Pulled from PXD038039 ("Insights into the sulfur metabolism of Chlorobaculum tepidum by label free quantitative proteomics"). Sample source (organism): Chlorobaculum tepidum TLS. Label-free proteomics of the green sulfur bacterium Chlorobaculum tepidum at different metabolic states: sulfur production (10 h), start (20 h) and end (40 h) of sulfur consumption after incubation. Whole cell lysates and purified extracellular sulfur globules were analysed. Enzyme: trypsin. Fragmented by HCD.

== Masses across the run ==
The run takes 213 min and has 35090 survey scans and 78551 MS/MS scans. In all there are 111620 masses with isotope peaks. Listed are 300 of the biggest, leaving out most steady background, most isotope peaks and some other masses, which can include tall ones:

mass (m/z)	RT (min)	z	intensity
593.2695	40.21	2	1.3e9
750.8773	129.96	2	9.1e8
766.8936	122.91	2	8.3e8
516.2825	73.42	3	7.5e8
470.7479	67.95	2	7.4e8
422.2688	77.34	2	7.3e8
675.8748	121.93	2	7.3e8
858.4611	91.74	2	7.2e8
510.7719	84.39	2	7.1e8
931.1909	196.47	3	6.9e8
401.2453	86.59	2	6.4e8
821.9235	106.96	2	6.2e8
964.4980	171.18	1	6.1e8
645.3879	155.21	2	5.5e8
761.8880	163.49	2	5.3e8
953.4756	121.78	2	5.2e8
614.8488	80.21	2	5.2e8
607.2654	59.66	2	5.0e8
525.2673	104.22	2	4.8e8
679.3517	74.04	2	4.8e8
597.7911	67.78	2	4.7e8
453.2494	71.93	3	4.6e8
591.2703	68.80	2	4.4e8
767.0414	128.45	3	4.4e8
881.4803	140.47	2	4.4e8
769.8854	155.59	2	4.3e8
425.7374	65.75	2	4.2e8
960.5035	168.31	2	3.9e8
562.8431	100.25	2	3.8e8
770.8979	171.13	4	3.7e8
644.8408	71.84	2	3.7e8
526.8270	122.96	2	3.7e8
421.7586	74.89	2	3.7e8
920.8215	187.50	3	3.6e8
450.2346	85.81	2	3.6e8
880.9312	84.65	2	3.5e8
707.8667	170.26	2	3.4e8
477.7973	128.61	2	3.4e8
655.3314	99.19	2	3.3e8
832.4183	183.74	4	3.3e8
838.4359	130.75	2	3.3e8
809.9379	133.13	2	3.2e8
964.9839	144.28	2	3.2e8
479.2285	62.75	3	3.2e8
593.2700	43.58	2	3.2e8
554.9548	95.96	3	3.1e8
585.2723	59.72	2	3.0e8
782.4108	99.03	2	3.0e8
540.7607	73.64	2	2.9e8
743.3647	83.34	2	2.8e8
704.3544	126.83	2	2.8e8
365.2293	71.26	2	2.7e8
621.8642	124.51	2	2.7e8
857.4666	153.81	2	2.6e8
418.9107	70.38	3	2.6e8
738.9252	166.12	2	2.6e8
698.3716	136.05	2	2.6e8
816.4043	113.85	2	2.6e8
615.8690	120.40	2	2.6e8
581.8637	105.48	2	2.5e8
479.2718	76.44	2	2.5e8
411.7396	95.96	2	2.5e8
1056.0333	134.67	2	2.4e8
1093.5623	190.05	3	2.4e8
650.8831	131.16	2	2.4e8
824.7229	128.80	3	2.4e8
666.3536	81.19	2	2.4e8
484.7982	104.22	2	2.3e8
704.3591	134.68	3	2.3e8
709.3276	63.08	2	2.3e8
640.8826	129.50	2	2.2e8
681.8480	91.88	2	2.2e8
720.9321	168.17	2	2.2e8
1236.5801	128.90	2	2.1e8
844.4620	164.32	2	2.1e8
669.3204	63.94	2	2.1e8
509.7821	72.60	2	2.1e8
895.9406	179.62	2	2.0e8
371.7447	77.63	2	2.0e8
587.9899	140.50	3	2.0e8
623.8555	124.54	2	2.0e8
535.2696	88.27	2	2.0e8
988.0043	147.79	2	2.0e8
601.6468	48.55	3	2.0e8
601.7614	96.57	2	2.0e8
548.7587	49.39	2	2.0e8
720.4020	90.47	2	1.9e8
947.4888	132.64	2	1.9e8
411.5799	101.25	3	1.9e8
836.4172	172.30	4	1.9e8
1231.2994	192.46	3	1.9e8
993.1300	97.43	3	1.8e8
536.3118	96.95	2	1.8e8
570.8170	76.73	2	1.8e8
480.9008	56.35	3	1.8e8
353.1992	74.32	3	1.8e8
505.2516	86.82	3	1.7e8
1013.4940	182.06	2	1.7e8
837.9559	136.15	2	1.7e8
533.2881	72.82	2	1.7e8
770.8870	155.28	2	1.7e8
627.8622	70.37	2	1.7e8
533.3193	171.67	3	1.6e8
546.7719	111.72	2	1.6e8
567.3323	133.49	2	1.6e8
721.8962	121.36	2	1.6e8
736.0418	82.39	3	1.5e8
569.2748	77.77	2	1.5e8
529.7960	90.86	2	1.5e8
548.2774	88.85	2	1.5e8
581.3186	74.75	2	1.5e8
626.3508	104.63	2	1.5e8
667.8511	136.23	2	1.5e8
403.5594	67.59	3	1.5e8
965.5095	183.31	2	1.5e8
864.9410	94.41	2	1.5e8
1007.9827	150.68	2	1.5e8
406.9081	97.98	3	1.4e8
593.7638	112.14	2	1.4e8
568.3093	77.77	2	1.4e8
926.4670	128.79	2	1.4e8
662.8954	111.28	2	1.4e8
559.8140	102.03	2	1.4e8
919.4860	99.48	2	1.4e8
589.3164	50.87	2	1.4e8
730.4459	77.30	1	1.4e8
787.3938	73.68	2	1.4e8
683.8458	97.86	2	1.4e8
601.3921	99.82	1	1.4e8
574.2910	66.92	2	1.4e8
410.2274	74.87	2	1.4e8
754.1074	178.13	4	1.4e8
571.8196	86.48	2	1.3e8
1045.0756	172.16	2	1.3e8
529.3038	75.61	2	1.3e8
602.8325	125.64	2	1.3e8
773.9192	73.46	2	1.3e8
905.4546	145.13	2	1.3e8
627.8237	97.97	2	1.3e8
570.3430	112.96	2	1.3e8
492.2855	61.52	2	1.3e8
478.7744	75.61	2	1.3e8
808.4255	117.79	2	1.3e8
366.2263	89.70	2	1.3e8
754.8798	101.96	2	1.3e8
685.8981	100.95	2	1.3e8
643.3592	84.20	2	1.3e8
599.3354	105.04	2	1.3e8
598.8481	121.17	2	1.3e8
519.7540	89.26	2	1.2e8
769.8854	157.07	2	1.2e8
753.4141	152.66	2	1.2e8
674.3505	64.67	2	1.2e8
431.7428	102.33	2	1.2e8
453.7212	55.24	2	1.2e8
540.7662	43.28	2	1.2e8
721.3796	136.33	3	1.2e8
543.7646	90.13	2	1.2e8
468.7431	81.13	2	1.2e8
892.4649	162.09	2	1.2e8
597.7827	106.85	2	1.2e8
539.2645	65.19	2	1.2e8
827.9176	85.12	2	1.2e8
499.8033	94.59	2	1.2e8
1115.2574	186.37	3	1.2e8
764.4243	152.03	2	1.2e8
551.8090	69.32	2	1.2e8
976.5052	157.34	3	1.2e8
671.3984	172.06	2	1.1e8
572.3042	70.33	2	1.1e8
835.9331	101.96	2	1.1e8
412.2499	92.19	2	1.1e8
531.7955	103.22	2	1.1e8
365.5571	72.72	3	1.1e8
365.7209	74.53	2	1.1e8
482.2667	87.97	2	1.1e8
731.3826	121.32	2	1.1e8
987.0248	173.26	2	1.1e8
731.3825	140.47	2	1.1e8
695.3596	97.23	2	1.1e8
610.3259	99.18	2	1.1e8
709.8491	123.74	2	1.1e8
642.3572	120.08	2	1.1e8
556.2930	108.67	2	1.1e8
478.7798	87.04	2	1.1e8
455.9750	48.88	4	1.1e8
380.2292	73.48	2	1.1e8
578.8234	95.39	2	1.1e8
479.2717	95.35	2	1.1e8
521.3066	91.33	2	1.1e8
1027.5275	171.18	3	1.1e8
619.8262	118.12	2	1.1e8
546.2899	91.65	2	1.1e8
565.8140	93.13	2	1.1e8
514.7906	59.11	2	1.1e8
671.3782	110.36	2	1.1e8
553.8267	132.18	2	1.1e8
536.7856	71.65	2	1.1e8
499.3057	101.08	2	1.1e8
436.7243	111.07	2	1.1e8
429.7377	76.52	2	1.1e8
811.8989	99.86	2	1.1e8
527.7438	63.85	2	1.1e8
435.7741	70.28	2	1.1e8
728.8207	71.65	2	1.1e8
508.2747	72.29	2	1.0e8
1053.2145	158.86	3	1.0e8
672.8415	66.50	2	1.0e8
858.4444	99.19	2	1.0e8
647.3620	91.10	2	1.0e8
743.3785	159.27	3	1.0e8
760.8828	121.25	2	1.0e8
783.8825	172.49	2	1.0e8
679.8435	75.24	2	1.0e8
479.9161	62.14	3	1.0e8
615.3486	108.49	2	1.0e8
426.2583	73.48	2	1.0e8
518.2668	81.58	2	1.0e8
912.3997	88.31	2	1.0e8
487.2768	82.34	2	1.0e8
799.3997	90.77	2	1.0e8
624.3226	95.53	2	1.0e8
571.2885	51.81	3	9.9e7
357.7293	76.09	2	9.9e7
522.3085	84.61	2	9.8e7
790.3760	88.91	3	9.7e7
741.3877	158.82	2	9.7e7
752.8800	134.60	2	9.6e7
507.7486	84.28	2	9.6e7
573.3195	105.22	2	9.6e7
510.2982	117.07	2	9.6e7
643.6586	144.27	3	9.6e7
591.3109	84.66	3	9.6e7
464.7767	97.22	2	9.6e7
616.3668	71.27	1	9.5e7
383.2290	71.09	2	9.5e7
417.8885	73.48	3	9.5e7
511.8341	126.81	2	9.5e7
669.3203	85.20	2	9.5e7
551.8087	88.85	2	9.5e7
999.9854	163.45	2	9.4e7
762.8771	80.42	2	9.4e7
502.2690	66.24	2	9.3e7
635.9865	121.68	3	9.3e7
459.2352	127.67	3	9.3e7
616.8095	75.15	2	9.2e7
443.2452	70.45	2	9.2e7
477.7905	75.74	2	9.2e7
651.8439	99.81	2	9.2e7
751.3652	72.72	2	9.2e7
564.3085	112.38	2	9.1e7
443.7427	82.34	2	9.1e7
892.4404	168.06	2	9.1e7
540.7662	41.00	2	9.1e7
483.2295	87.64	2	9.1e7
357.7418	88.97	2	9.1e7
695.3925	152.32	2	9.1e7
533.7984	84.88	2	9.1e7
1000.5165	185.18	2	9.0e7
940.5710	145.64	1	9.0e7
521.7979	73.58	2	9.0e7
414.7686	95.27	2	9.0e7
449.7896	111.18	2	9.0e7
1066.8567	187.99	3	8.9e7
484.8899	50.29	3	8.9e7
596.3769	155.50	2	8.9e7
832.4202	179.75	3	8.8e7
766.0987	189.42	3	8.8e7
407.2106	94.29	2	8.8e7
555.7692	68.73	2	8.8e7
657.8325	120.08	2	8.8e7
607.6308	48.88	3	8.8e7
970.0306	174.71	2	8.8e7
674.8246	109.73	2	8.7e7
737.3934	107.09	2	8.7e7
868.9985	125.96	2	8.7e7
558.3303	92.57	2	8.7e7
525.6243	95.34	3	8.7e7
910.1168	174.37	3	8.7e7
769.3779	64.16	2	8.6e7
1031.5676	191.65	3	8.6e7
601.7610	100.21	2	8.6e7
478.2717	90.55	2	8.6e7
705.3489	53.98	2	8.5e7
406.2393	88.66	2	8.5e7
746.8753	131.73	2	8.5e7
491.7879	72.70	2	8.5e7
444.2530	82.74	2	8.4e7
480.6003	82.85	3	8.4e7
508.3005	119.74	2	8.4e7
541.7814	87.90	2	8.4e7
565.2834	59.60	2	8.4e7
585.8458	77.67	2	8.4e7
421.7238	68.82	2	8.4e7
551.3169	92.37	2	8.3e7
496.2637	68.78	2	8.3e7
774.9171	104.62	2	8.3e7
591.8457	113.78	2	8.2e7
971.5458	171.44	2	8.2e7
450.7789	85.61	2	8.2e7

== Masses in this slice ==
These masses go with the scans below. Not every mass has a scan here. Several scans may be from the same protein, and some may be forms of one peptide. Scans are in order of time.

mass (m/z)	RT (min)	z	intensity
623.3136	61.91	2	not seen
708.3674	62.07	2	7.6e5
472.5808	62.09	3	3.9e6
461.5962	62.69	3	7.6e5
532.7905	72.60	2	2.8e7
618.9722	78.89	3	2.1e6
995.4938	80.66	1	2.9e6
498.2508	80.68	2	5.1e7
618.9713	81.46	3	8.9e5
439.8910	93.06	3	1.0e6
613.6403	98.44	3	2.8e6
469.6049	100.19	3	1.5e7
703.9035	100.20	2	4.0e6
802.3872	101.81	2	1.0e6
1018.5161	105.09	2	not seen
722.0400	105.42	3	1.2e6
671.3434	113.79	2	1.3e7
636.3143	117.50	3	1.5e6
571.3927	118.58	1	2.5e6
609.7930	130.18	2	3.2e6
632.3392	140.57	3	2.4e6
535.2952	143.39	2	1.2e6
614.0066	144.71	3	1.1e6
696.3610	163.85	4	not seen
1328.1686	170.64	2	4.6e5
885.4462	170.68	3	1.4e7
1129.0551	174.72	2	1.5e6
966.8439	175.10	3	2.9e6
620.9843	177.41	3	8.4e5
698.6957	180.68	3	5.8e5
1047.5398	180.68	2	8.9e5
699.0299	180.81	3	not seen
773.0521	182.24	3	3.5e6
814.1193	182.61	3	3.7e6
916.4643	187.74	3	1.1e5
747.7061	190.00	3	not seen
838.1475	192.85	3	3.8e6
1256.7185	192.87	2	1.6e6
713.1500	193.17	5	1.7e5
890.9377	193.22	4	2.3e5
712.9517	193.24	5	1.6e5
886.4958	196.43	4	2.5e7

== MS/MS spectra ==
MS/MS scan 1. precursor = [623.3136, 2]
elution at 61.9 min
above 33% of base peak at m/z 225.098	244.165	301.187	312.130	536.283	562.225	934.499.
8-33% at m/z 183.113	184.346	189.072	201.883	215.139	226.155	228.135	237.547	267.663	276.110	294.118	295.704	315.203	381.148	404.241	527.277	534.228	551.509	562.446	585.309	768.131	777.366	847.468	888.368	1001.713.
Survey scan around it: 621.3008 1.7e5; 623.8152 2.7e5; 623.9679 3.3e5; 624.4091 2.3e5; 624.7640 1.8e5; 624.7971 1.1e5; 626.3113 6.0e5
Labelled peaks: {"225.098": "int(SH)", "226.155": "y2-H2O", "244.165": "y2", "294.118": "b3-H2O", "312.130": "b3", "315.203": "y3", "381.148": "b4-H2O", "527.277": "y9-H2O++", "534.228": "a5", "536.283": "y9++", "562.225": "b5", "847.468": "y7", "934.499": "y8"}
Likeliest peptide: SSHSYIQQAPK [near certain]

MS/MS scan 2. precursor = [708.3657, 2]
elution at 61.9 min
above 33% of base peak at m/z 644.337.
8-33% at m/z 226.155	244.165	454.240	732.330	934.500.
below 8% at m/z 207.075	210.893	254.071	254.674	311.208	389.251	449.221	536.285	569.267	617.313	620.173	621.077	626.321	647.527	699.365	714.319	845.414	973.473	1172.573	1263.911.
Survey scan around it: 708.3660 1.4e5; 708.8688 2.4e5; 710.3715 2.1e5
Relative to scan 1, this peptide measures about 170.10 Da heavier. The peaks in common include scan 1's y2, y8 and y9++. Shifted by that mass: that scan's b5 to 732.330 (b7 here).
Labelled peaks: {"226.155": "y2-H2O", "244.165": "y2", "536.285": "y9++", "569.267": "b6", "699.365": "parent-H2O++", "714.319": "b7-H2O", "732.330": "b7", "845.414": "b8", "934.500": "y8", "973.473": "b9", "1172.573": "b11"}
Likeliest peptide: GLSSHSYIQQAPK [near certain]

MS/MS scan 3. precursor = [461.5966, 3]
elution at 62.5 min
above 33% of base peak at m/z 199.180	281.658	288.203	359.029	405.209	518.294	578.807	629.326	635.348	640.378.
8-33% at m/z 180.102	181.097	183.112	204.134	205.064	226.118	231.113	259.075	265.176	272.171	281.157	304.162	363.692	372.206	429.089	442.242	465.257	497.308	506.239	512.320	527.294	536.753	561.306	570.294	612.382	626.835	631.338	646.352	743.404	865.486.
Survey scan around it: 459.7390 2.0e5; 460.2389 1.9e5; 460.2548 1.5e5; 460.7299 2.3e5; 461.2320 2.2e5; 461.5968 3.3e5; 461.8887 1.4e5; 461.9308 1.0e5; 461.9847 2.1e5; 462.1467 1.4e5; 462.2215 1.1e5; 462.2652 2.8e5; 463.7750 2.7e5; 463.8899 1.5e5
Labelled peaks: {"199.180": "a2", "226.118": "int(QP)", "304.162": "y2", "363.692": "y6-NH3++", "372.206": "y6++", "405.209": "y3", "512.320": "b4", "518.294": "y4", "527.294": "int(IREQ)", "570.294": "y9-NH3++", "578.807": "y9++", "612.382": "a5", "626.835": "y10-NH3++", "629.326": "y5-NH3", "635.348": "y10++", "640.378": "b5", "646.352": "y5", "743.404": "y6", "865.486": "b7"}
Likeliest peptide: IIREQPQLTER [near certain]

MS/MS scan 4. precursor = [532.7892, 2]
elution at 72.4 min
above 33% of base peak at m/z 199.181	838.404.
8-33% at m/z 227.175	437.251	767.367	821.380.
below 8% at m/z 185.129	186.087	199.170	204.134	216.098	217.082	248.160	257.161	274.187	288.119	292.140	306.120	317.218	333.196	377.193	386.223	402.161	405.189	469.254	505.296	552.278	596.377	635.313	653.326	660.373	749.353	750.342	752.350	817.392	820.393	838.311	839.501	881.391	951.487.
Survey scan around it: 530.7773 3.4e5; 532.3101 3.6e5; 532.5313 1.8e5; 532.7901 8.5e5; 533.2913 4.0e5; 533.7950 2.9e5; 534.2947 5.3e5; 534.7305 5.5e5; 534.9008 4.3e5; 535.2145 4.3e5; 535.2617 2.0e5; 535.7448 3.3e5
Labelled peaks: {"185.129": "int(IA)", "186.087": "int(AN)", "199.181": "a2", "216.098": "int(NT)", "217.082": "int(TD)", "227.175": "b2", "257.161": "y2-NH3", "274.187": "y2", "402.161": "int(ANTD)", "437.251": "y3", "552.278": "y4", "635.313": "y5-H2O", "653.326": "y5", "749.353": "y6-H2O", "750.342": "y6-NH3", "767.367": "y6", "820.393": "y7-H2O", "821.380": "y7-NH3", "838.404": "y7", "951.487": "y8"}
Likeliest peptide: LIANTDYVR [near certain]

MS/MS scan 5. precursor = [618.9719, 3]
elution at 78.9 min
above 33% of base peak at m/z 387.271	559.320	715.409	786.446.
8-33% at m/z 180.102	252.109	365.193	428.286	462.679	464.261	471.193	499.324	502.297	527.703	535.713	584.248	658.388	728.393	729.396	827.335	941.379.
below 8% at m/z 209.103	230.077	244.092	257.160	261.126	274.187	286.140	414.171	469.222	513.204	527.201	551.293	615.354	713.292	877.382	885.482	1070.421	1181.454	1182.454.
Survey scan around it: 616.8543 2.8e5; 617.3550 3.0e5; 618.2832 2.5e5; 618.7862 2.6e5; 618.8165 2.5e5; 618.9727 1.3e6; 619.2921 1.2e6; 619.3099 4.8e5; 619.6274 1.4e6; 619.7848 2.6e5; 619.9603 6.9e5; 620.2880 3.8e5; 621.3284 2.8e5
Labelled peaks: {"252.109": "b3", "365.193": "b4", "428.286": "y4", "464.261": "b5", "499.324": "y5", "551.293": "b6", "728.393": "y7"}
Likeliest peptide: GGHIVSM[Oxidation]TGDGVNDAPALK [very likely]
Further peaks fit a co-eluting peptide: LM[Oxidation]AHDENNEAGVGDLVR/3 at m/z 619.29, with b2 261.126, y2 274.187, y3 387.271, b4 469.222, y4 502.297, y5 559.320, b5 584.248, y6 658.388, b6 713.292, y7 715.409, y8 786.446, b7 827.335, b8 941.379, b9 1070.421

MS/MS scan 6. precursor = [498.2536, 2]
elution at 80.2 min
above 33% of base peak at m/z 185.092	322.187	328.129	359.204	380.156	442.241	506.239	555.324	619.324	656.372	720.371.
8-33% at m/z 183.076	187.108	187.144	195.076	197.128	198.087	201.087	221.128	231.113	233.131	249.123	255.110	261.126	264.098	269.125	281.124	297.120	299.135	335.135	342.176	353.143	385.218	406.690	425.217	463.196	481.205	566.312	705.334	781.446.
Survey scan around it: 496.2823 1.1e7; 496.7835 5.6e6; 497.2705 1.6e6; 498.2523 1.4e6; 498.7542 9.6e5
Labelled peaks: {"342.176": "y3-NH3", "359.204": "y3", "425.217": "y7-H2O++", "442.241": "y4-CH4SO", "506.239": "y4", "555.324": "y5-CH4SO", "619.324": "y5", "656.372": "y6-CH4SO", "720.371": "y6"}
Likeliest peptide: AGFTLM[Oxidation]PSR [near certain]

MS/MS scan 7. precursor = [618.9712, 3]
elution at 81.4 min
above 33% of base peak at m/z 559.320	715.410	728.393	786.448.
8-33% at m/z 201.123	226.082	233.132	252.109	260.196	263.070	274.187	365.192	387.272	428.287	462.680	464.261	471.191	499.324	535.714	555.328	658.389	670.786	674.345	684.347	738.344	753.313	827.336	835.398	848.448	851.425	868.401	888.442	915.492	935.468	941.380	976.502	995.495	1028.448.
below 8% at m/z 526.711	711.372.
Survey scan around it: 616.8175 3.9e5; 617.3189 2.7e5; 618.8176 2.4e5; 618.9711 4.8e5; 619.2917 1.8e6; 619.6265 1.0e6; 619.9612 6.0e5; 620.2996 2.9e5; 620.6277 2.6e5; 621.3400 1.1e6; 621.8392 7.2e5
Same precursor as scan 5, but 2 min later. Shared peaks include that scan's b3, b4, b5, y4, y5 and y7.
Labelled peaks: {"252.109": "b3", "260.196": "y2", "365.192": "b4", "428.287": "y4", "464.261": "b5", "499.324": "y5", "711.372": "y7-NH3", "728.393": "y7", "1028.448": "b11"}
Likeliest peptide: GGHIVSM[Oxidation]TGDGVNDAPALK [very likely]
Further peaks fit a co-eluting peptide: LM[Oxidation]AHDENNEAGVGDLVR/3 at m/z 619.29, with y2 274.187, y3 387.272, y5 559.320, y6 658.389, y7 715.410, y8 786.448, b7 827.336, y9 915.492, b8 941.380

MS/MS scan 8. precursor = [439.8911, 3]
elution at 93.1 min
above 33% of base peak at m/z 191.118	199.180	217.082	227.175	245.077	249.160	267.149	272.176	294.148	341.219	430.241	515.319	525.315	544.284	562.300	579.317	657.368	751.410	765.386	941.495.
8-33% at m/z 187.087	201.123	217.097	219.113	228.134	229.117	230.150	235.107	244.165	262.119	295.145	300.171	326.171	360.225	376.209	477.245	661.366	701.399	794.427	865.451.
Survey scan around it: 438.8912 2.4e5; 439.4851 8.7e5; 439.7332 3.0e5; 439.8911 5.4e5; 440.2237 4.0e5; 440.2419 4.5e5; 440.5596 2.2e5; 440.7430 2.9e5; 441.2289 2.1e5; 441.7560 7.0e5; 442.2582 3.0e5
Labelled peaks: {"376.209": "y6++", "525.315": "y4", "751.410": "y6", "865.451": "y7"}
Likeliest peptide: SAFFNPEHLQK [very likely]
Further peaks fit a co-eluting peptide: LIDENTKFHINPTGR/4 at m/z 439.48, with b2 227.175, y4 430.241, y5 544.284, y6 657.368, y7 794.427, y8 941.495

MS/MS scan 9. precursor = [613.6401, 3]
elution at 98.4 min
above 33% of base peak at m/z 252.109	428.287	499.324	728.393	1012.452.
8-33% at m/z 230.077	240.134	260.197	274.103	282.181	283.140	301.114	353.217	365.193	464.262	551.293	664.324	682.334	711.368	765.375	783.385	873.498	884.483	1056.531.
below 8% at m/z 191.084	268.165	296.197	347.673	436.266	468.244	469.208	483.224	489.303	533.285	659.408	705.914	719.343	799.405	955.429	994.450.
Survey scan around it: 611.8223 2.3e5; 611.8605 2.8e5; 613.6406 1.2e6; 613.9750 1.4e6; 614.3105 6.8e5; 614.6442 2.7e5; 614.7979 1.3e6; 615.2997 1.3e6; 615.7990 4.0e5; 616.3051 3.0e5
Relative to scan 7, the neutral mass is about 15.99 Da lighter. The peaks in common include scan 7's b3, b4, b5, y2, y4, y5 and y7. Moved by the same mass: scan 7's b11 to 1012.452.
Labelled peaks: {"230.077": "int(ND)", "240.134": "int(APA)", "252.109": "b3", "260.197": "y2", "274.103": "int(TGD)", "282.181": "int(PAL)", "301.114": "int(NDA)", "353.217": "int(APAL)", "365.193": "b4", "428.287": "y4", "436.266": "a5", "464.262": "b5", "499.324": "y5", "533.285": "b6-H2O", "551.293": "b6", "664.324": "b7-H2O", "682.334": "b7", "711.368": "y7-NH3", "728.393": "y7", "765.375": "b8-H2O", "783.385": "b8", "884.483": "y9", "955.429": "b10", "994.450": "b11-H2O", "1012.452": "b11", "1056.531": "y11"}
Likeliest peptide: GGHIVSMTGDGVNDAPALK [near certain]

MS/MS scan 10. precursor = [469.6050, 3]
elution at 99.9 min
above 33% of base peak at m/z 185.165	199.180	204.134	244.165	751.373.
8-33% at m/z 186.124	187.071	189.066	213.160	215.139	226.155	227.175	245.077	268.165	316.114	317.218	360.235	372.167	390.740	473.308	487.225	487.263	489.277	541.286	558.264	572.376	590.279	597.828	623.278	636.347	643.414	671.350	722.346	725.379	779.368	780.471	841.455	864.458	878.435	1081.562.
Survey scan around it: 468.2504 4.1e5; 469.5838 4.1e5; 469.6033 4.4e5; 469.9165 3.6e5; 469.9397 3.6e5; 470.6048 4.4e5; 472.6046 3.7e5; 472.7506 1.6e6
Labelled peaks: {"185.165": "a2", "186.124": "y2-H2O", "204.134": "y2", "213.160": "b2", "317.218": "y3", "390.740": "y8++", "473.308": "y5", "487.263": "b10-H2O++", "541.286": "y11++", "572.376": "y6", "597.828": "y12++", "643.414": "y7", "780.471": "y8", "1081.562": "y11"}
Likeliest peptide: IVIDDAHAVGVIGK [near certain]
Further peaks fit a co-eluting peptide: ILADEIDFEGKR/3 at m/z 469.25, with b2 227.175, y3 360.235, y4 489.277, y5 636.347, y6 751.373, y7 864.458

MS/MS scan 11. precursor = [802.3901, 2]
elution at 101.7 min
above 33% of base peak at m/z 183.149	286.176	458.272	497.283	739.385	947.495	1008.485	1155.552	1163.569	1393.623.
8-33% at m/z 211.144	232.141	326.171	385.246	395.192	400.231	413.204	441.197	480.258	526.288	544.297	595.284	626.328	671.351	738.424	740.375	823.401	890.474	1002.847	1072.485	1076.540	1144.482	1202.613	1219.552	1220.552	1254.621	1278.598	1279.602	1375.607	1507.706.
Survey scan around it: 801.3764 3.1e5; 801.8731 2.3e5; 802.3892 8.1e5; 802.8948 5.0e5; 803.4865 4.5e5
Labelled peaks: {"183.149": "a2", "211.144": "b2", "232.141": "y2", "286.176": "int(VVS)", "326.171": "b3", "413.204": "a4", "441.197": "b4", "595.284": "y5", "890.474": "y8", "947.495": "y9", "1076.540": "y10", "1163.569": "y11", "1278.598": "y12", "1279.602": "y12 iso1", "1375.607": "y13-H2O", "1393.623": "y13"}
Likeliest peptide: PIDDSEGPVVSFEGR [very likely]

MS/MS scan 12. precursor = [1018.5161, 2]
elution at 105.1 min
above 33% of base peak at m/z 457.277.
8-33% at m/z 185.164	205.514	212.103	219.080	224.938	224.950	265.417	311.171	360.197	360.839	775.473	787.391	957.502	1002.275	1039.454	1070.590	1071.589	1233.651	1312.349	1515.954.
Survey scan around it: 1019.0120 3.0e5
Labelled peaks: {"185.164": "a2", "212.103": "int(PN)", "219.080": "int(M[Oxidation]A)", "311.171": "int(PNV)", "360.197": "b3", "457.277": "y4", "787.391": "y7", "957.502": "y9", "1070.590": "y10", "1233.651": "y11"}
Likeliest peptide: LVM[Oxidation]AGSNNYLGLTNDPNVK [very likely]

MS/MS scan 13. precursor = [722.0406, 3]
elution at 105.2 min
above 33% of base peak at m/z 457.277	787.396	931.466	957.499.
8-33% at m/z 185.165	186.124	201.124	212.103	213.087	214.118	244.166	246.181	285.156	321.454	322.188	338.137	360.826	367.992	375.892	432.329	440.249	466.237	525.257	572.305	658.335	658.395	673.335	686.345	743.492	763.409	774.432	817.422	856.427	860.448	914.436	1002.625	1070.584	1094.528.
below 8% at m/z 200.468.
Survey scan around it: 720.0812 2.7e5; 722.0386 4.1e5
Compared with scan 12, the neutral mass is about 128.08 Da heavier. Recurring here: scan 12's y4, y7, y9 and y10.
Labelled peaks: {"186.124": "int(NV-CO)", "212.103": "int(PN)", "213.087": "int(DP)", "214.118": "int(NV)", "246.181": "y2", "440.249": "y4-NH3", "457.277": "y4", "466.237": "b9++", "572.305": "y5", "686.345": "y6", "787.396": "y7", "817.422": "b8", "914.436": "b9-NH3", "931.466": "b9", "957.499": "y9", "1070.584": "y10", "1094.528": "b10"}
Likeliest peptide: KLVM[Oxidation]AGSNNYLGLTNDPNVK [very likely]

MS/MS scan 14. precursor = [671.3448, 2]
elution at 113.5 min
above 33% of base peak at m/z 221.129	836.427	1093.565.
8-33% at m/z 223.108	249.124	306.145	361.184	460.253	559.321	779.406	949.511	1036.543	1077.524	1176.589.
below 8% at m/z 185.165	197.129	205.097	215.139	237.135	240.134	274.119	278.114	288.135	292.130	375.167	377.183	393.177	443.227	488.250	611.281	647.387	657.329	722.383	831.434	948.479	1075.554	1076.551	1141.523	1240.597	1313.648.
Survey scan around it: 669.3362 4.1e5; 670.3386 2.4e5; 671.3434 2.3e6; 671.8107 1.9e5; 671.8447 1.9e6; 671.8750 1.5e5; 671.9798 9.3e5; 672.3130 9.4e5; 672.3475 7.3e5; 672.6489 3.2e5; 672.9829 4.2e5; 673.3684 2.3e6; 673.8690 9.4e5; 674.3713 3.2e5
Labelled peaks: {"205.097": "int(FG)", "221.129": "a2", "249.124": "b2", "274.119": "int(FGS-H2O)", "278.114": "int(GGY)", "288.135": "b3-H2O", "292.130": "int(FGS)", "306.145": "b3", "361.184": "y3", "375.167": "b4-H2O", "377.183": "int(GGYV)", "393.177": "b4", "443.227": "y4-NH3", "460.253": "y4", "488.250": "b5-H2O", "559.321": "y5", "722.383": "y6", "779.406": "y7", "836.427": "y8", "949.511": "y9", "1036.543": "y10", "1075.554": "y11-H2O", "1076.551": "y11-H2O iso1", "1093.565": "y11"}
Likeliest peptide: TFGSLGGYVVGER [near certain]

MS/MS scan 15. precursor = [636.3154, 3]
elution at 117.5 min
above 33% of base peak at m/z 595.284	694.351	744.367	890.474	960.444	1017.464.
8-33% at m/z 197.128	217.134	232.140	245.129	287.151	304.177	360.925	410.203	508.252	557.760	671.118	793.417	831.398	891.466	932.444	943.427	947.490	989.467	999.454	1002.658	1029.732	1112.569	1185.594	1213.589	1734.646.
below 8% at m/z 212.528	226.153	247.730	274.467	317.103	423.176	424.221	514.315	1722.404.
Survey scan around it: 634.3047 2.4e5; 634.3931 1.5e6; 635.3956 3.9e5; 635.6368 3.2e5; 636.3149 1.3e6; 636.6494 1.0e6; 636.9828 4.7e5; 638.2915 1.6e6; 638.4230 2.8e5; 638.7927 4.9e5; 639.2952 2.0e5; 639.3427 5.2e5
Against scan 11, this peptide measures about 303.16 Da heavier. The peaks in common include that scan's y2, y5, y8 and y9. Shifted by that mass: that scan's b2 to 514.315 (b4 here), b4 to 744.367 (b6 here).
Labelled peaks: {"197.128": "int(PV)", "232.140": "y2", "287.151": "b2-NH3", "304.177": "b2", "508.252": "y4", "514.315": "b4", "557.760": "b10++", "595.284": "y5", "694.351": "y6", "744.367": "b6", "793.417": "y7", "831.398": "b7", "890.474": "y8", "932.444": "a8", "947.490": "y9", "960.444": "b8", "989.467": "a9", "999.454": "b9-H2O", "1017.464": "b9", "1185.594": "a11", "1213.589": "b11"}
Likeliest peptide: FRPIDDSEGPVVSFEGR [near certain]

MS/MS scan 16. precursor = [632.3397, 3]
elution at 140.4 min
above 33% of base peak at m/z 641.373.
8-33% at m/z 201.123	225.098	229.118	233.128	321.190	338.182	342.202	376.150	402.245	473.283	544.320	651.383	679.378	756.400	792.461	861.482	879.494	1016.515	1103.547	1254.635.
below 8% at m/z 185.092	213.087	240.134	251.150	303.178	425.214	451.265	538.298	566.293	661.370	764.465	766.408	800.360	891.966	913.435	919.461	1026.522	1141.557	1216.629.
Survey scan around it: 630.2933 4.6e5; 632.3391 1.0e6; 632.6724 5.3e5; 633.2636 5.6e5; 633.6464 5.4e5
Labelled peaks: {"185.092": "int(SP)", "201.123": "a2", "213.087": "int(DP)", "225.098": "int(SH)", "229.118": "b2", "240.134": "int(PAA)", "251.150": "int(HL)", "303.178": "y2", "321.190": "y6++", "338.182": "int(LSH)", "342.202": "b3", "376.150": "int(PYD)", "402.245": "y3", "425.214": "int(SHLS)", "451.265": "int(ILSH)", "473.283": "y4", "544.320": "y5", "641.373": "y6", "651.383": "a6", "661.370": "b6-H2O", "679.378": "b6", "756.400": "y7", "764.465": "a7", "792.461": "b7", "861.482": "b8-H2O", "879.494": "b8", "919.461": "y8", "1016.515": "y9", "1103.547": "y10", "1216.629": "y11", "1254.635": "b11"}
Likeliest peptide: IDILSHLSPYDPAAVQR [near certain]

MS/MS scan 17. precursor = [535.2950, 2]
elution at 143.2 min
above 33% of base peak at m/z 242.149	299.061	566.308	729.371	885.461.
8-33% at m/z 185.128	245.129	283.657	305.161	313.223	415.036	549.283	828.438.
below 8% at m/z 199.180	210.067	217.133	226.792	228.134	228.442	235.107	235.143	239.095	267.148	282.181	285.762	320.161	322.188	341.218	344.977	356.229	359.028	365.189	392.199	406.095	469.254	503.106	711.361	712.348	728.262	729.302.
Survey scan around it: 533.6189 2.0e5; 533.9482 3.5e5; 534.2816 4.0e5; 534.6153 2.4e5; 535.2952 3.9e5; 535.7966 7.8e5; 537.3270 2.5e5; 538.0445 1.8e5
Labelled peaks: {"185.128": "b2", "217.133": "int(PF-CO)", "242.149": "b3", "245.129": "int(PF)", "283.657": "y4++", "305.161": "y2-NH3", "313.223": "a4", "320.161": "int(GVY)", "322.188": "y2", "341.218": "b4", "365.189": "y5++", "392.199": "int(PFF)", "469.254": "y3", "549.283": "y4-NH3", "566.308": "y4", "712.348": "y5-NH3", "729.371": "y5", "828.438": "y6", "885.461": "y7"}
Likeliest peptide: ALGVYPFFR [near certain]

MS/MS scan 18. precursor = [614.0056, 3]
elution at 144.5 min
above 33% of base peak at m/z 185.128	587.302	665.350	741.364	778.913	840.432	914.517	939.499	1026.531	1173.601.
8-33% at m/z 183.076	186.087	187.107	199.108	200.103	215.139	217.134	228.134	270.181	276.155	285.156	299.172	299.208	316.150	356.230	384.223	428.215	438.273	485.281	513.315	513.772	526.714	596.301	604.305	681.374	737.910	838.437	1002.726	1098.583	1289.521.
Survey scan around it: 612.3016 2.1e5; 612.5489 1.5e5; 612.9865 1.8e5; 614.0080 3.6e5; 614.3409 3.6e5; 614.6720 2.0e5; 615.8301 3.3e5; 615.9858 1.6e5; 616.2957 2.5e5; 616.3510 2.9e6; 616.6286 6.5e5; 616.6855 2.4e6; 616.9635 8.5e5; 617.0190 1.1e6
Labelled peaks: {"185.128": "b2", "187.107": "int(SV)", "200.103": "int(QA)", "228.134": "int(AVG)", "270.181": "int(LGV)", "285.156": "int(AVGG)", "513.772": "y9++", "587.302": "y10++", "604.305": "y5", "665.350": "y12++", "741.364": "y6", "778.913": "y15++", "840.432": "y7", "939.499": "y8", "1026.531": "y9", "1173.601": "y10"}
Likeliest peptide: LAVGGLGVFSVVHEQATR [near certain]

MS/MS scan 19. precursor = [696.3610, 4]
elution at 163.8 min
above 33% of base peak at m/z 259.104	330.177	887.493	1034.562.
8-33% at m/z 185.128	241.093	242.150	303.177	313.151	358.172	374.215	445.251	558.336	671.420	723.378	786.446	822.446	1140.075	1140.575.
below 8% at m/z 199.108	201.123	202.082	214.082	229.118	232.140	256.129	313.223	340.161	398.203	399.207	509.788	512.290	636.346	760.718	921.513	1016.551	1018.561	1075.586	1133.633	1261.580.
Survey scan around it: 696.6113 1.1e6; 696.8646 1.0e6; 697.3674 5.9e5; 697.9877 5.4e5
Against scan 17, the neutral mass is about 1712.84 Da heavier. Recurring here: that scan's b2 and b3. Shifted by that mass, divided by the ion's charge: that scan's y4++ to 1140.075 (y20++ here).
Labelled peaks: {"185.128": "b2", "242.150": "b3", "509.788": "y9++", "636.346": "y5", "723.378": "y6", "822.446": "y7", "921.513": "y8", "1018.561": "y9", "1075.586": "y10", "1140.075": "y20++", "1140.575": "y20++ iso1"}
Likeliest peptide: ALGVYPFFRPIDDSEGPVVSFEGRK [very likely]
Further peaks fit a co-eluting peptide: SGGGVFTDILAAAGR/2 at m/z 696.37, with b3 202.082, y2 232.140, b4 259.104, y3 303.177, b5 358.172, y4 374.215, y5 445.251, y6 558.336, y7 671.420, y8 786.446, y9 887.493, y10 1034.562, y11 1133.633

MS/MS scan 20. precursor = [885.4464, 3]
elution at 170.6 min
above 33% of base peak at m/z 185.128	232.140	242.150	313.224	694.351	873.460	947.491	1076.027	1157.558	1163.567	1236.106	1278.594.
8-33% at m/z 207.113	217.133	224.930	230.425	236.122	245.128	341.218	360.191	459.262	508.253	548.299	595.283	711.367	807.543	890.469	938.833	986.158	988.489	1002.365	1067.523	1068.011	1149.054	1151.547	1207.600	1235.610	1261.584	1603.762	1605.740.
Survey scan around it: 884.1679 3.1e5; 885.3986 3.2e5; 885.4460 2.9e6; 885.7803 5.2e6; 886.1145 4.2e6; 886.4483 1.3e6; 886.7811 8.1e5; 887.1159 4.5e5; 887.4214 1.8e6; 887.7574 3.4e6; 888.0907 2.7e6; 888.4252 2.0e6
Relative to scan 19, this peptide measures about 128.10 Da lighter. Recurring here: that scan's b2 and b3. Shifted by that mass: that scan's y5 to 508.253 (y4 here), y6 to 595.283 (y5 here), y7 to 694.351 (y6 here), y9 to 890.469 (y8 here), y10 to 947.491 (y9 here).
Labelled peaks: {"185.128": "b2", "217.133": "int(PF-CO)", "232.140": "y2", "242.150": "b3", "245.128": "int(PF)", "313.224": "a4", "341.218": "b4", "360.191": "int(VYP)", "508.253": "y4", "548.299": "int(PFFR)", "595.283": "y5", "694.351": "y6", "890.469": "y8", "947.491": "y9", "1067.523": "y19-NH3++", "1076.027": "y19++", "1149.054": "y20-NH3++", "1157.558": "y20++", "1163.567": "y11", "1235.610": "y22++", "1278.594": "y12", "1603.762": "y15"}
Likeliest peptide: ALGVYPFFRPIDDSEGPVVSFEGR [near certain]

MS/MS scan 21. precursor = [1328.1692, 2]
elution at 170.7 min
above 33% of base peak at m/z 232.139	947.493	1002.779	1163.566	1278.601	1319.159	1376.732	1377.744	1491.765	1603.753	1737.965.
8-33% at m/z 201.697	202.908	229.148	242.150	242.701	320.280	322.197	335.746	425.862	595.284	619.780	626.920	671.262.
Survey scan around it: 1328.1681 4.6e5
Labelled peaks: {"232.139": "y2", "242.150": "b3", "595.284": "y5", "947.493": "y9", "1163.566": "y11", "1278.601": "y12", "1319.159": "parent-NH3++", "1376.732": "b12", "1377.744": "b12 iso1", "1491.765": "b13", "1603.753": "y15"}
Likeliest peptide: ALGVYPFFRPIDDSEGPVVSFEGR selected as M+1 [very likely]

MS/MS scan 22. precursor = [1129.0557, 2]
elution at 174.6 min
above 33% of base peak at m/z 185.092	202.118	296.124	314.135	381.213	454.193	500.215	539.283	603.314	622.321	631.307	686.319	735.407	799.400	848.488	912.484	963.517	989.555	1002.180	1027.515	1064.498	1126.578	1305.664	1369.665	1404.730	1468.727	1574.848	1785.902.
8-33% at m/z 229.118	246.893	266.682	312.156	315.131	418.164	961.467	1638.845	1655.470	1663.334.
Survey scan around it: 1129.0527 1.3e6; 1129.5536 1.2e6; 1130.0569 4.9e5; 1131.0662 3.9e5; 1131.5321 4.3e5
Labelled peaks: {"296.124": "int(PSE-H2O)", "314.135": "int(PSE)", "381.213": "y3", "454.193": "b5-H2O", "539.283": "y5", "622.321": "y6-CH4SO", "631.307": "int(PSEFGL)", "686.319": "y6", "735.407": "y7-CH4SO", "799.400": "y7", "848.488": "y8-CH4SO", "912.484": "y8", "963.517": "y9-CH4SO", "1027.515": "y9", "1126.578": "y10", "1305.664": "y12-CH4SO", "1369.665": "y12", "1404.730": "y13-CH4SO", "1468.727": "y13", "1574.848": "y15-CH4SO", "1638.845": "y15", "1785.902": "y16"}
Likeliest peptide: GTPSEFGLVNEVDLIM[Oxidation]GTFSK [near certain]

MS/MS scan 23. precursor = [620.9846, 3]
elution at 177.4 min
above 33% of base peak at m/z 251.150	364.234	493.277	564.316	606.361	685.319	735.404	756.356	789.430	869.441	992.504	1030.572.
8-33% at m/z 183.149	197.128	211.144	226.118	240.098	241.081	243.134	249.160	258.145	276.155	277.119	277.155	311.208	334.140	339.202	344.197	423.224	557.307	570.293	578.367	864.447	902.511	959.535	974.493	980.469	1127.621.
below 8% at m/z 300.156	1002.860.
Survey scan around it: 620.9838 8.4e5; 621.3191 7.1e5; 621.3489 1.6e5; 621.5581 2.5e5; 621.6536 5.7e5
Labelled peaks: {"243.134": "int(IE)", "251.150": "b2", "258.145": "y2-H2O", "276.155": "y2", "277.119": "int(FE)", "300.156": "int(LAD)", "334.140": "int(ADF)", "364.234": "b3", "423.224": "y3", "493.277": "b4", "570.293": "y4", "578.367": "a5", "606.361": "b5", "685.319": "y5", "735.404": "b6", "756.356": "y6", "864.447": "b7", "869.441": "y7", "974.493": "b8-H2O", "980.469": "y8-NH3", "992.504": "b8"}
Likeliest peptide: LHIELEEQLADFFEK [near certain]

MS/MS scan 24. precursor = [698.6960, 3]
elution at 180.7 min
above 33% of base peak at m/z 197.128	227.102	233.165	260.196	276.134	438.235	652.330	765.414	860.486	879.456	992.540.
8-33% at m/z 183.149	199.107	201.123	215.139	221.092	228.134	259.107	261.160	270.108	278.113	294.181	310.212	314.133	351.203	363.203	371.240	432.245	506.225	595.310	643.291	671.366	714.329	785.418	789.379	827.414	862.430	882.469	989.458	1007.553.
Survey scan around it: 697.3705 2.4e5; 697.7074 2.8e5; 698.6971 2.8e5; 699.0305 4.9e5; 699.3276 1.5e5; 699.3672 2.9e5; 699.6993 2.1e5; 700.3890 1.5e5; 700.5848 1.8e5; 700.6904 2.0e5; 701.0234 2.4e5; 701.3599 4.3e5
Labelled peaks: {"199.107": "int(PE-CO)", "201.123": "int(SL)", "221.092": "int(GY)", "227.102": "int(PE)", "228.134": "int(LN)", "259.107": "b2-NH3", "260.196": "y2", "276.134": "b2", "278.113": "int(GYG)", "314.133": "int(PES)", "432.245": "y4", "595.310": "y5", "643.291": "int(PESSLE)", "652.330": "y6", "765.414": "y7", "789.379": "b7", "862.430": "y8-NH3", "879.456": "y8", "989.458": "b9", "992.540": "y9"}
Likeliest peptide: FQPESSLEALLNIGYGDLK [near certain]

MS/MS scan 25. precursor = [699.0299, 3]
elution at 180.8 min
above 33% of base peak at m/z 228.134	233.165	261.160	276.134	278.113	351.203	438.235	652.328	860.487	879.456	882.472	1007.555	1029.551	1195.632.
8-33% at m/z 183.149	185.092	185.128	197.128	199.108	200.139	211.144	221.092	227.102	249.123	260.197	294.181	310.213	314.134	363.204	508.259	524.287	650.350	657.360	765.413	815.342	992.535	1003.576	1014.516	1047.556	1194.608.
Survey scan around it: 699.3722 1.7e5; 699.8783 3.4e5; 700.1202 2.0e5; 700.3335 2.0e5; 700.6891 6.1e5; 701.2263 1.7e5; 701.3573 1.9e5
Labelled peaks: {"260.197": "y2", "276.134": "b2", "652.328": "y6", "765.413": "y7", "879.456": "y8", "992.535": "y9"}
Likeliest peptide: FQPESSLEALLNIGYGDLK selected as M+1 [very likely]

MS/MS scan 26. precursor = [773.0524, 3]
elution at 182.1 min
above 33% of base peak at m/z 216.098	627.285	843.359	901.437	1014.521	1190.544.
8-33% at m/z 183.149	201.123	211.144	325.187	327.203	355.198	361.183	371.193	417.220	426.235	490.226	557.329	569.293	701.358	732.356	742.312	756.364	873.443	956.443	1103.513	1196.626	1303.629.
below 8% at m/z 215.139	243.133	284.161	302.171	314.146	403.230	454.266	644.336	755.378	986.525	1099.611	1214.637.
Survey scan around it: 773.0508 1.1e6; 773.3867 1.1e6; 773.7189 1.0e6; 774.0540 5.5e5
Labelled peaks: {"243.133": "a2", "1014.521": "b8", "1190.544": "y11", "1303.629": "y12"}
Likeliest peptide: [Acetyl]-LDKQRM[Oxidation]AILNTQGADSQVDR [toss-up]

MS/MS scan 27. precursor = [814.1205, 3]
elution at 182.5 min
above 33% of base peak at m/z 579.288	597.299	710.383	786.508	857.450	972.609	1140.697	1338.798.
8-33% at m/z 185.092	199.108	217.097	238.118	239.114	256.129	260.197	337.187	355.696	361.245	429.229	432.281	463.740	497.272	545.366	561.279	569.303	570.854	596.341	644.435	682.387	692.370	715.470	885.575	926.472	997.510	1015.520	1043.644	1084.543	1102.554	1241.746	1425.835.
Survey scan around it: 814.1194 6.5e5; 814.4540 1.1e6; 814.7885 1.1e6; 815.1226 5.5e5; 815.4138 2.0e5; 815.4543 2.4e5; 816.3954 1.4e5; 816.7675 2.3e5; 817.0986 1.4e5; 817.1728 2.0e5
Labelled peaks: {"185.092": "int(SP)", "199.108": "int(PT)", "238.118": "int(ASP-H2O)", "239.114": "b2", "256.129": "int(ASP)", "260.197": "y2", "355.696": "b7++", "361.245": "y3", "429.229": "b8++", "432.281": "y4", "463.740": "b9-H2O++", "497.272": "int(PASVAA)", "545.366": "y5", "569.303": "a6", "570.854": "y12++", "579.288": "b6-H2O", "597.299": "b6", "644.435": "y6", "682.387": "a7", "692.370": "b7-H2O", "710.383": "b7", "715.470": "y7", "786.508": "y8", "857.450": "b8", "885.575": "y9", "926.472": "b9-H2O", "972.609": "y10", "997.510": "b10-H2O", "1015.520": "b10", "1043.644": "y11", "1084.543": "b11-H2O", "1102.554": "b11", "1140.697": "y12", "1241.746": "y13", "1338.798": "y14", "1425.835": "y15"}
Likeliest peptide: HTASSLIFSASPTPASVAAVLATLK [near certain]

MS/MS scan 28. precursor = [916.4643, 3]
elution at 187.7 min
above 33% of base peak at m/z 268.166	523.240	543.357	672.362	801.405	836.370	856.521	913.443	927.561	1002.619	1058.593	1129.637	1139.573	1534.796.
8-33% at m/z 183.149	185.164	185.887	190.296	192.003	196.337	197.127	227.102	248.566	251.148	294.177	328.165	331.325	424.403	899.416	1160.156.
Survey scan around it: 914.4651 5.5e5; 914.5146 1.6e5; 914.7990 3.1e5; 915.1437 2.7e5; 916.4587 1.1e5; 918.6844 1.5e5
Labelled peaks: {"543.357": "y5", "856.521": "y8", "927.561": "y9", "1058.593": "y10", "1129.637": "y11"}
Likeliest peptide: QALGQYMSSPVEAGQAAMAALEGIVVR [toss-up]

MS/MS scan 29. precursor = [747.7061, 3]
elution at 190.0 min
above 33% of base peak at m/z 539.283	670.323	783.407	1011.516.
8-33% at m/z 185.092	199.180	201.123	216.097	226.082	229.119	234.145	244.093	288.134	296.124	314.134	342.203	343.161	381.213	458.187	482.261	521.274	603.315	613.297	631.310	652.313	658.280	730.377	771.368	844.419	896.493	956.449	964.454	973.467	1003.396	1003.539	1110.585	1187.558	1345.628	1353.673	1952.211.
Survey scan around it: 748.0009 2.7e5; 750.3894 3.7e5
Against scan 22, the neutral mass is about 16.00 Da lighter. Shared peaks include scan 22's y3 and y5. Shifted by that mass: that scan's y6 to 670.323, y7 to 783.407, y8 to 896.493, y9 to 1011.516, y10 to 1110.585.
Labelled peaks: {"185.092": "int(PS)", "201.123": "int(EV-CO)", "216.097": "int(NE-CO)", "226.082": "int(NE-H2O)", "229.119": "int(EV)", "234.145": "y2", "244.093": "int(NE)", "296.124": "int(PSE-H2O)", "314.134": "int(PSE)", "342.203": "int(DLI)", "343.161": "b4", "381.213": "y3", "458.187": "int(NEVD)", "482.261": "y4", "521.274": "y5-H2O", "539.283": "y5", "631.310": "int(PSEFGL)", "652.313": "y6-H2O", "658.280": "b7-H2O", "670.323": "y6", "771.368": "b8-H2O", "783.407": "y7", "896.493": "y8", "1011.516": "y9", "1110.585": "y10", "1345.628": "b13", "1353.673": "y12"}
Likeliest peptide: GTPSEFGLVNEVDLIMGTFSK [near certain]

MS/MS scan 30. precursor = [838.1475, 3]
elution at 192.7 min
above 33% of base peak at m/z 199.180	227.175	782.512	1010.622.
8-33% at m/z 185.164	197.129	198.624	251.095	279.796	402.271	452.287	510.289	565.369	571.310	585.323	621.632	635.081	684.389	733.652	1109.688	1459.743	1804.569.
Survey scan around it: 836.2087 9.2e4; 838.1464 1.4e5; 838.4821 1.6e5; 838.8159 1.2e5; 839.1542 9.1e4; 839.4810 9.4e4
Labelled peaks: {"199.180": "a2", "227.175": "b2", "402.271": "y4", "452.287": "int(PALVA)", "510.289": "b5-H2O", "565.369": "int(PALVAL)", "585.323": "b6", "684.389": "b7", "782.512": "y8", "1010.622": "y10", "1109.688": "y11"}
Likeliest peptide: LIVSDGVFSVSGEIVDLPALVALAK [very likely]

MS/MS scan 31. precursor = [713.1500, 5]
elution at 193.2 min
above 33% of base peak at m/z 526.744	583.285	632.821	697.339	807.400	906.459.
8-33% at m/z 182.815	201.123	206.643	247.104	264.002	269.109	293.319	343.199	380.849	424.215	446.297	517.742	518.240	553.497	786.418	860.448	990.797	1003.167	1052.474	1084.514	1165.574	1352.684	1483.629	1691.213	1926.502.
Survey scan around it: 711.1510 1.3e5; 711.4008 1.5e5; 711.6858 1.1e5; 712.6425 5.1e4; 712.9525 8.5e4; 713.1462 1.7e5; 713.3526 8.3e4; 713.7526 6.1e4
Labelled peaks: {"517.742": "b9-H2O++", "518.240": "b9-H2O++ iso1", "526.744": "b9++", "583.285": "b10++", "632.821": "b11++", "697.339": "b12++", "807.400": "y6", "906.459": "y7", "1052.474": "b9", "1165.574": "b10", "1352.684": "y11"}
Likeliest peptide: EFIHTHESAIVEMIEDVDIFAEVVPEDKYR selected as M+1 [toss-up]

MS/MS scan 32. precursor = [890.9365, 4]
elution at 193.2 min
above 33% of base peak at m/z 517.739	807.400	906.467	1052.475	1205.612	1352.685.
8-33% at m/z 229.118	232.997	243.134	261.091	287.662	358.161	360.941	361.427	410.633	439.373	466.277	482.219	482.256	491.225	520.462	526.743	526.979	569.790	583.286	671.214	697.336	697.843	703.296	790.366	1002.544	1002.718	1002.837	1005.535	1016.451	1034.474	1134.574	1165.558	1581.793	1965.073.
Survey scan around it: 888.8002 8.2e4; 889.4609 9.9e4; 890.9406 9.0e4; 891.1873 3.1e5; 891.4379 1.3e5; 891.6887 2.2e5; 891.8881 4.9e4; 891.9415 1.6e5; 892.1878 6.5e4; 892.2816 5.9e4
Labelled peaks: {"229.118": "int(VE)", "243.134": "int(IE)", "261.091": "int(EM)", "358.161": "int(IED)", "466.277": "y3", "482.219": "b8-H2O++", "491.225": "b8++", "517.739": "b9-H2O++", "526.743": "b9++", "583.286": "b10++", "697.336": "b12++", "697.843": "b12++ iso1", "790.366": "y6-NH3", "807.400": "y6", "906.467": "y7", "1005.535": "y8", "1034.474": "b9-H2O", "1052.475": "b9", "1134.574": "y9", "1165.558": "b10", "1205.612": "y10", "1352.685": "y11"}
Likeliest peptide: EFIHTHESAIVEMIEDVDIFAEVVPEDKYR [very likely]

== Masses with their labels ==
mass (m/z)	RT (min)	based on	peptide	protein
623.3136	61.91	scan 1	SSHSYIQQAPK	SPOR domain-containing protein (Q8KBG0)
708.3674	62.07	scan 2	GLSSHSYIQQAPK	SPOR domain-containing protein (Q8KBG0)
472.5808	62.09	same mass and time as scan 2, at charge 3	GLSSHSYIQQAPK	SPOR domain-containing protein (Q8KBG0)
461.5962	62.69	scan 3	IIREQPQLTER	bioF-1
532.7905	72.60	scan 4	LIANTDYVR	bioF-1
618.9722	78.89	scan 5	GGHIVSM[Oxidation]TGDGVNDAPALK	Proton transporting ATPase, E1-E2 family (Q8KBU9)
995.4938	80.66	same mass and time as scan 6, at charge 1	AGFTLM[Oxidation]PSR	bioF-1
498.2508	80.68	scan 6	AGFTLM[Oxidation]PSR	bioF-1
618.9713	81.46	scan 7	GGHIVSM[Oxidation]TGDGVNDAPALK	Proton transporting ATPase, E1-E2 family (Q8KBU9)
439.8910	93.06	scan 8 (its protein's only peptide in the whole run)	SAFFNPEHLQK	dedA (rests on one peptide)
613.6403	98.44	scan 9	GGHIVSMTGDGVNDAPALK	Proton transporting ATPase, E1-E2 family (Q8KBU9)
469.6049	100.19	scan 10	IVIDDAHAVGVIGK	bioF-1
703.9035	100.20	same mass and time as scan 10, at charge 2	IVIDDAHAVGVIGK	bioF-1
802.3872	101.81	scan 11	PIDDSEGPVVSFEGR	bioF-1
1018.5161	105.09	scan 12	LVM[Oxidation]AGSNNYLGLTNDPNVK	bioF-1
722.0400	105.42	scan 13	KLVM[Oxidation]AGSNNYLGLTNDPNVK	bioF-1
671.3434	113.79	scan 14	TFGSLGGYVVGER	bioF-1
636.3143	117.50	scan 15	FRPIDDSEGPVVSFEGR	bioF-1
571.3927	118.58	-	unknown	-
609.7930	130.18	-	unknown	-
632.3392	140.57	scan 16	IDILSHLSPYDPAAVQR	Multidrug resistance protein (Q8KG64)
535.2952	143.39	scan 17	ALGVYPFFR	bioF-1
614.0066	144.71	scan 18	LAVGGLGVFSVVHEQATR	SPOR domain-containing protein (Q8KBG0)
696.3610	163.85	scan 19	ALGVYPFFRPIDDSEGPVVSFEGRK	bioF-1
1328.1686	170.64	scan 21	ALGVYPFFRPIDDSEGPVVSFEGR selected as M+1	bioF-1
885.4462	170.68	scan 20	ALGVYPFFRPIDDSEGPVVSFEGR	bioF-1
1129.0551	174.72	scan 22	GTPSEFGLVNEVDLIM[Oxidation]GTFSK	bioF-1
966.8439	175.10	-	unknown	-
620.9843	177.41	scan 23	LHIELEEQLADFFEK	bioF-1
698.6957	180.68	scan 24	FQPESSLEALLNIGYGDLK	SPOR domain-containing protein (Q8KBG0)
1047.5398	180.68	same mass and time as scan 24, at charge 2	FQPESSLEALLNIGYGDLK	SPOR domain-containing protein (Q8KBG0)
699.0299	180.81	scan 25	FQPESSLEALLNIGYGDLK selected as M+1	SPOR domain-containing protein (Q8KBG0)
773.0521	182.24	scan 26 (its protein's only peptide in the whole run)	[Acetyl]-LDKQRM[Oxidation]AILNTQGADSQVDR (uncertain)	Uncharacterized protein (Q8KBI4), if the peptide is right (rests on one peptide)
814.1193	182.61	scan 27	HTASSLIFSASPTPASVAAVLATLK	bioF-1
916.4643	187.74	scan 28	QALGQYMSSPVEAGQAAMAALEGIVVR (uncertain)	Multidrug resistance protein (Q8KG64), if the peptide is right
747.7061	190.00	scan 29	GTPSEFGLVNEVDLIMGTFSK	bioF-1
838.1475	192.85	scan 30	LIVSDGVFSVSGEIVDLPALVALAK	bioF-1
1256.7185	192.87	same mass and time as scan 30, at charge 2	LIVSDGVFSVSGEIVDLPALVALAK	bioF-1
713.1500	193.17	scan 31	EFIHTHESAIVEMIEDVDIFAEVVPEDKYR selected as M+1 (uncertain)	Proton transporting ATPase, E1-E2 family (Q8KBU9), if the peptide is right
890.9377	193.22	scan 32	EFIHTHESAIVEMIEDVDIFAEVVPEDKYR	Proton transporting ATPase, E1-E2 family (Q8KBU9)
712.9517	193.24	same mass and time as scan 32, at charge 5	EFIHTHESAIVEMIEDVDIFAEVVPEDKYR	Proton transporting ATPase, E1-E2 family (Q8KBU9)
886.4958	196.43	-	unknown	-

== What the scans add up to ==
- Scans 1, 2, 18, 24 and 25: 4 peptides of SPOR domain-containing protein (CT1827, Q8KBG0). These scans cover residues 86-103, 184-202 and 365-377 of its 387 residues.
- Scans 3, 4, 6, 10, 11, 12, 13, 14, 15, 17, 19, 20, 21, 22, 23, 27, 29 and 30: 16 peptides of 8-amino-7-oxononanoate synthase (bioF-1, Q8KB43). These scans cover residues 34-77, 103-117, 193-217, 223-236, 240-273, 281-325 and 331-339 of its 412 residues.
- Scans 5, 7, 9 and 32: 2 peptides of Proton transporting ATPase, E1-E2 family (CT1683, Q8KBU9). These scans cover residues 574-603 and 611-629 of its 869 residues. Scan 31 may belong here too.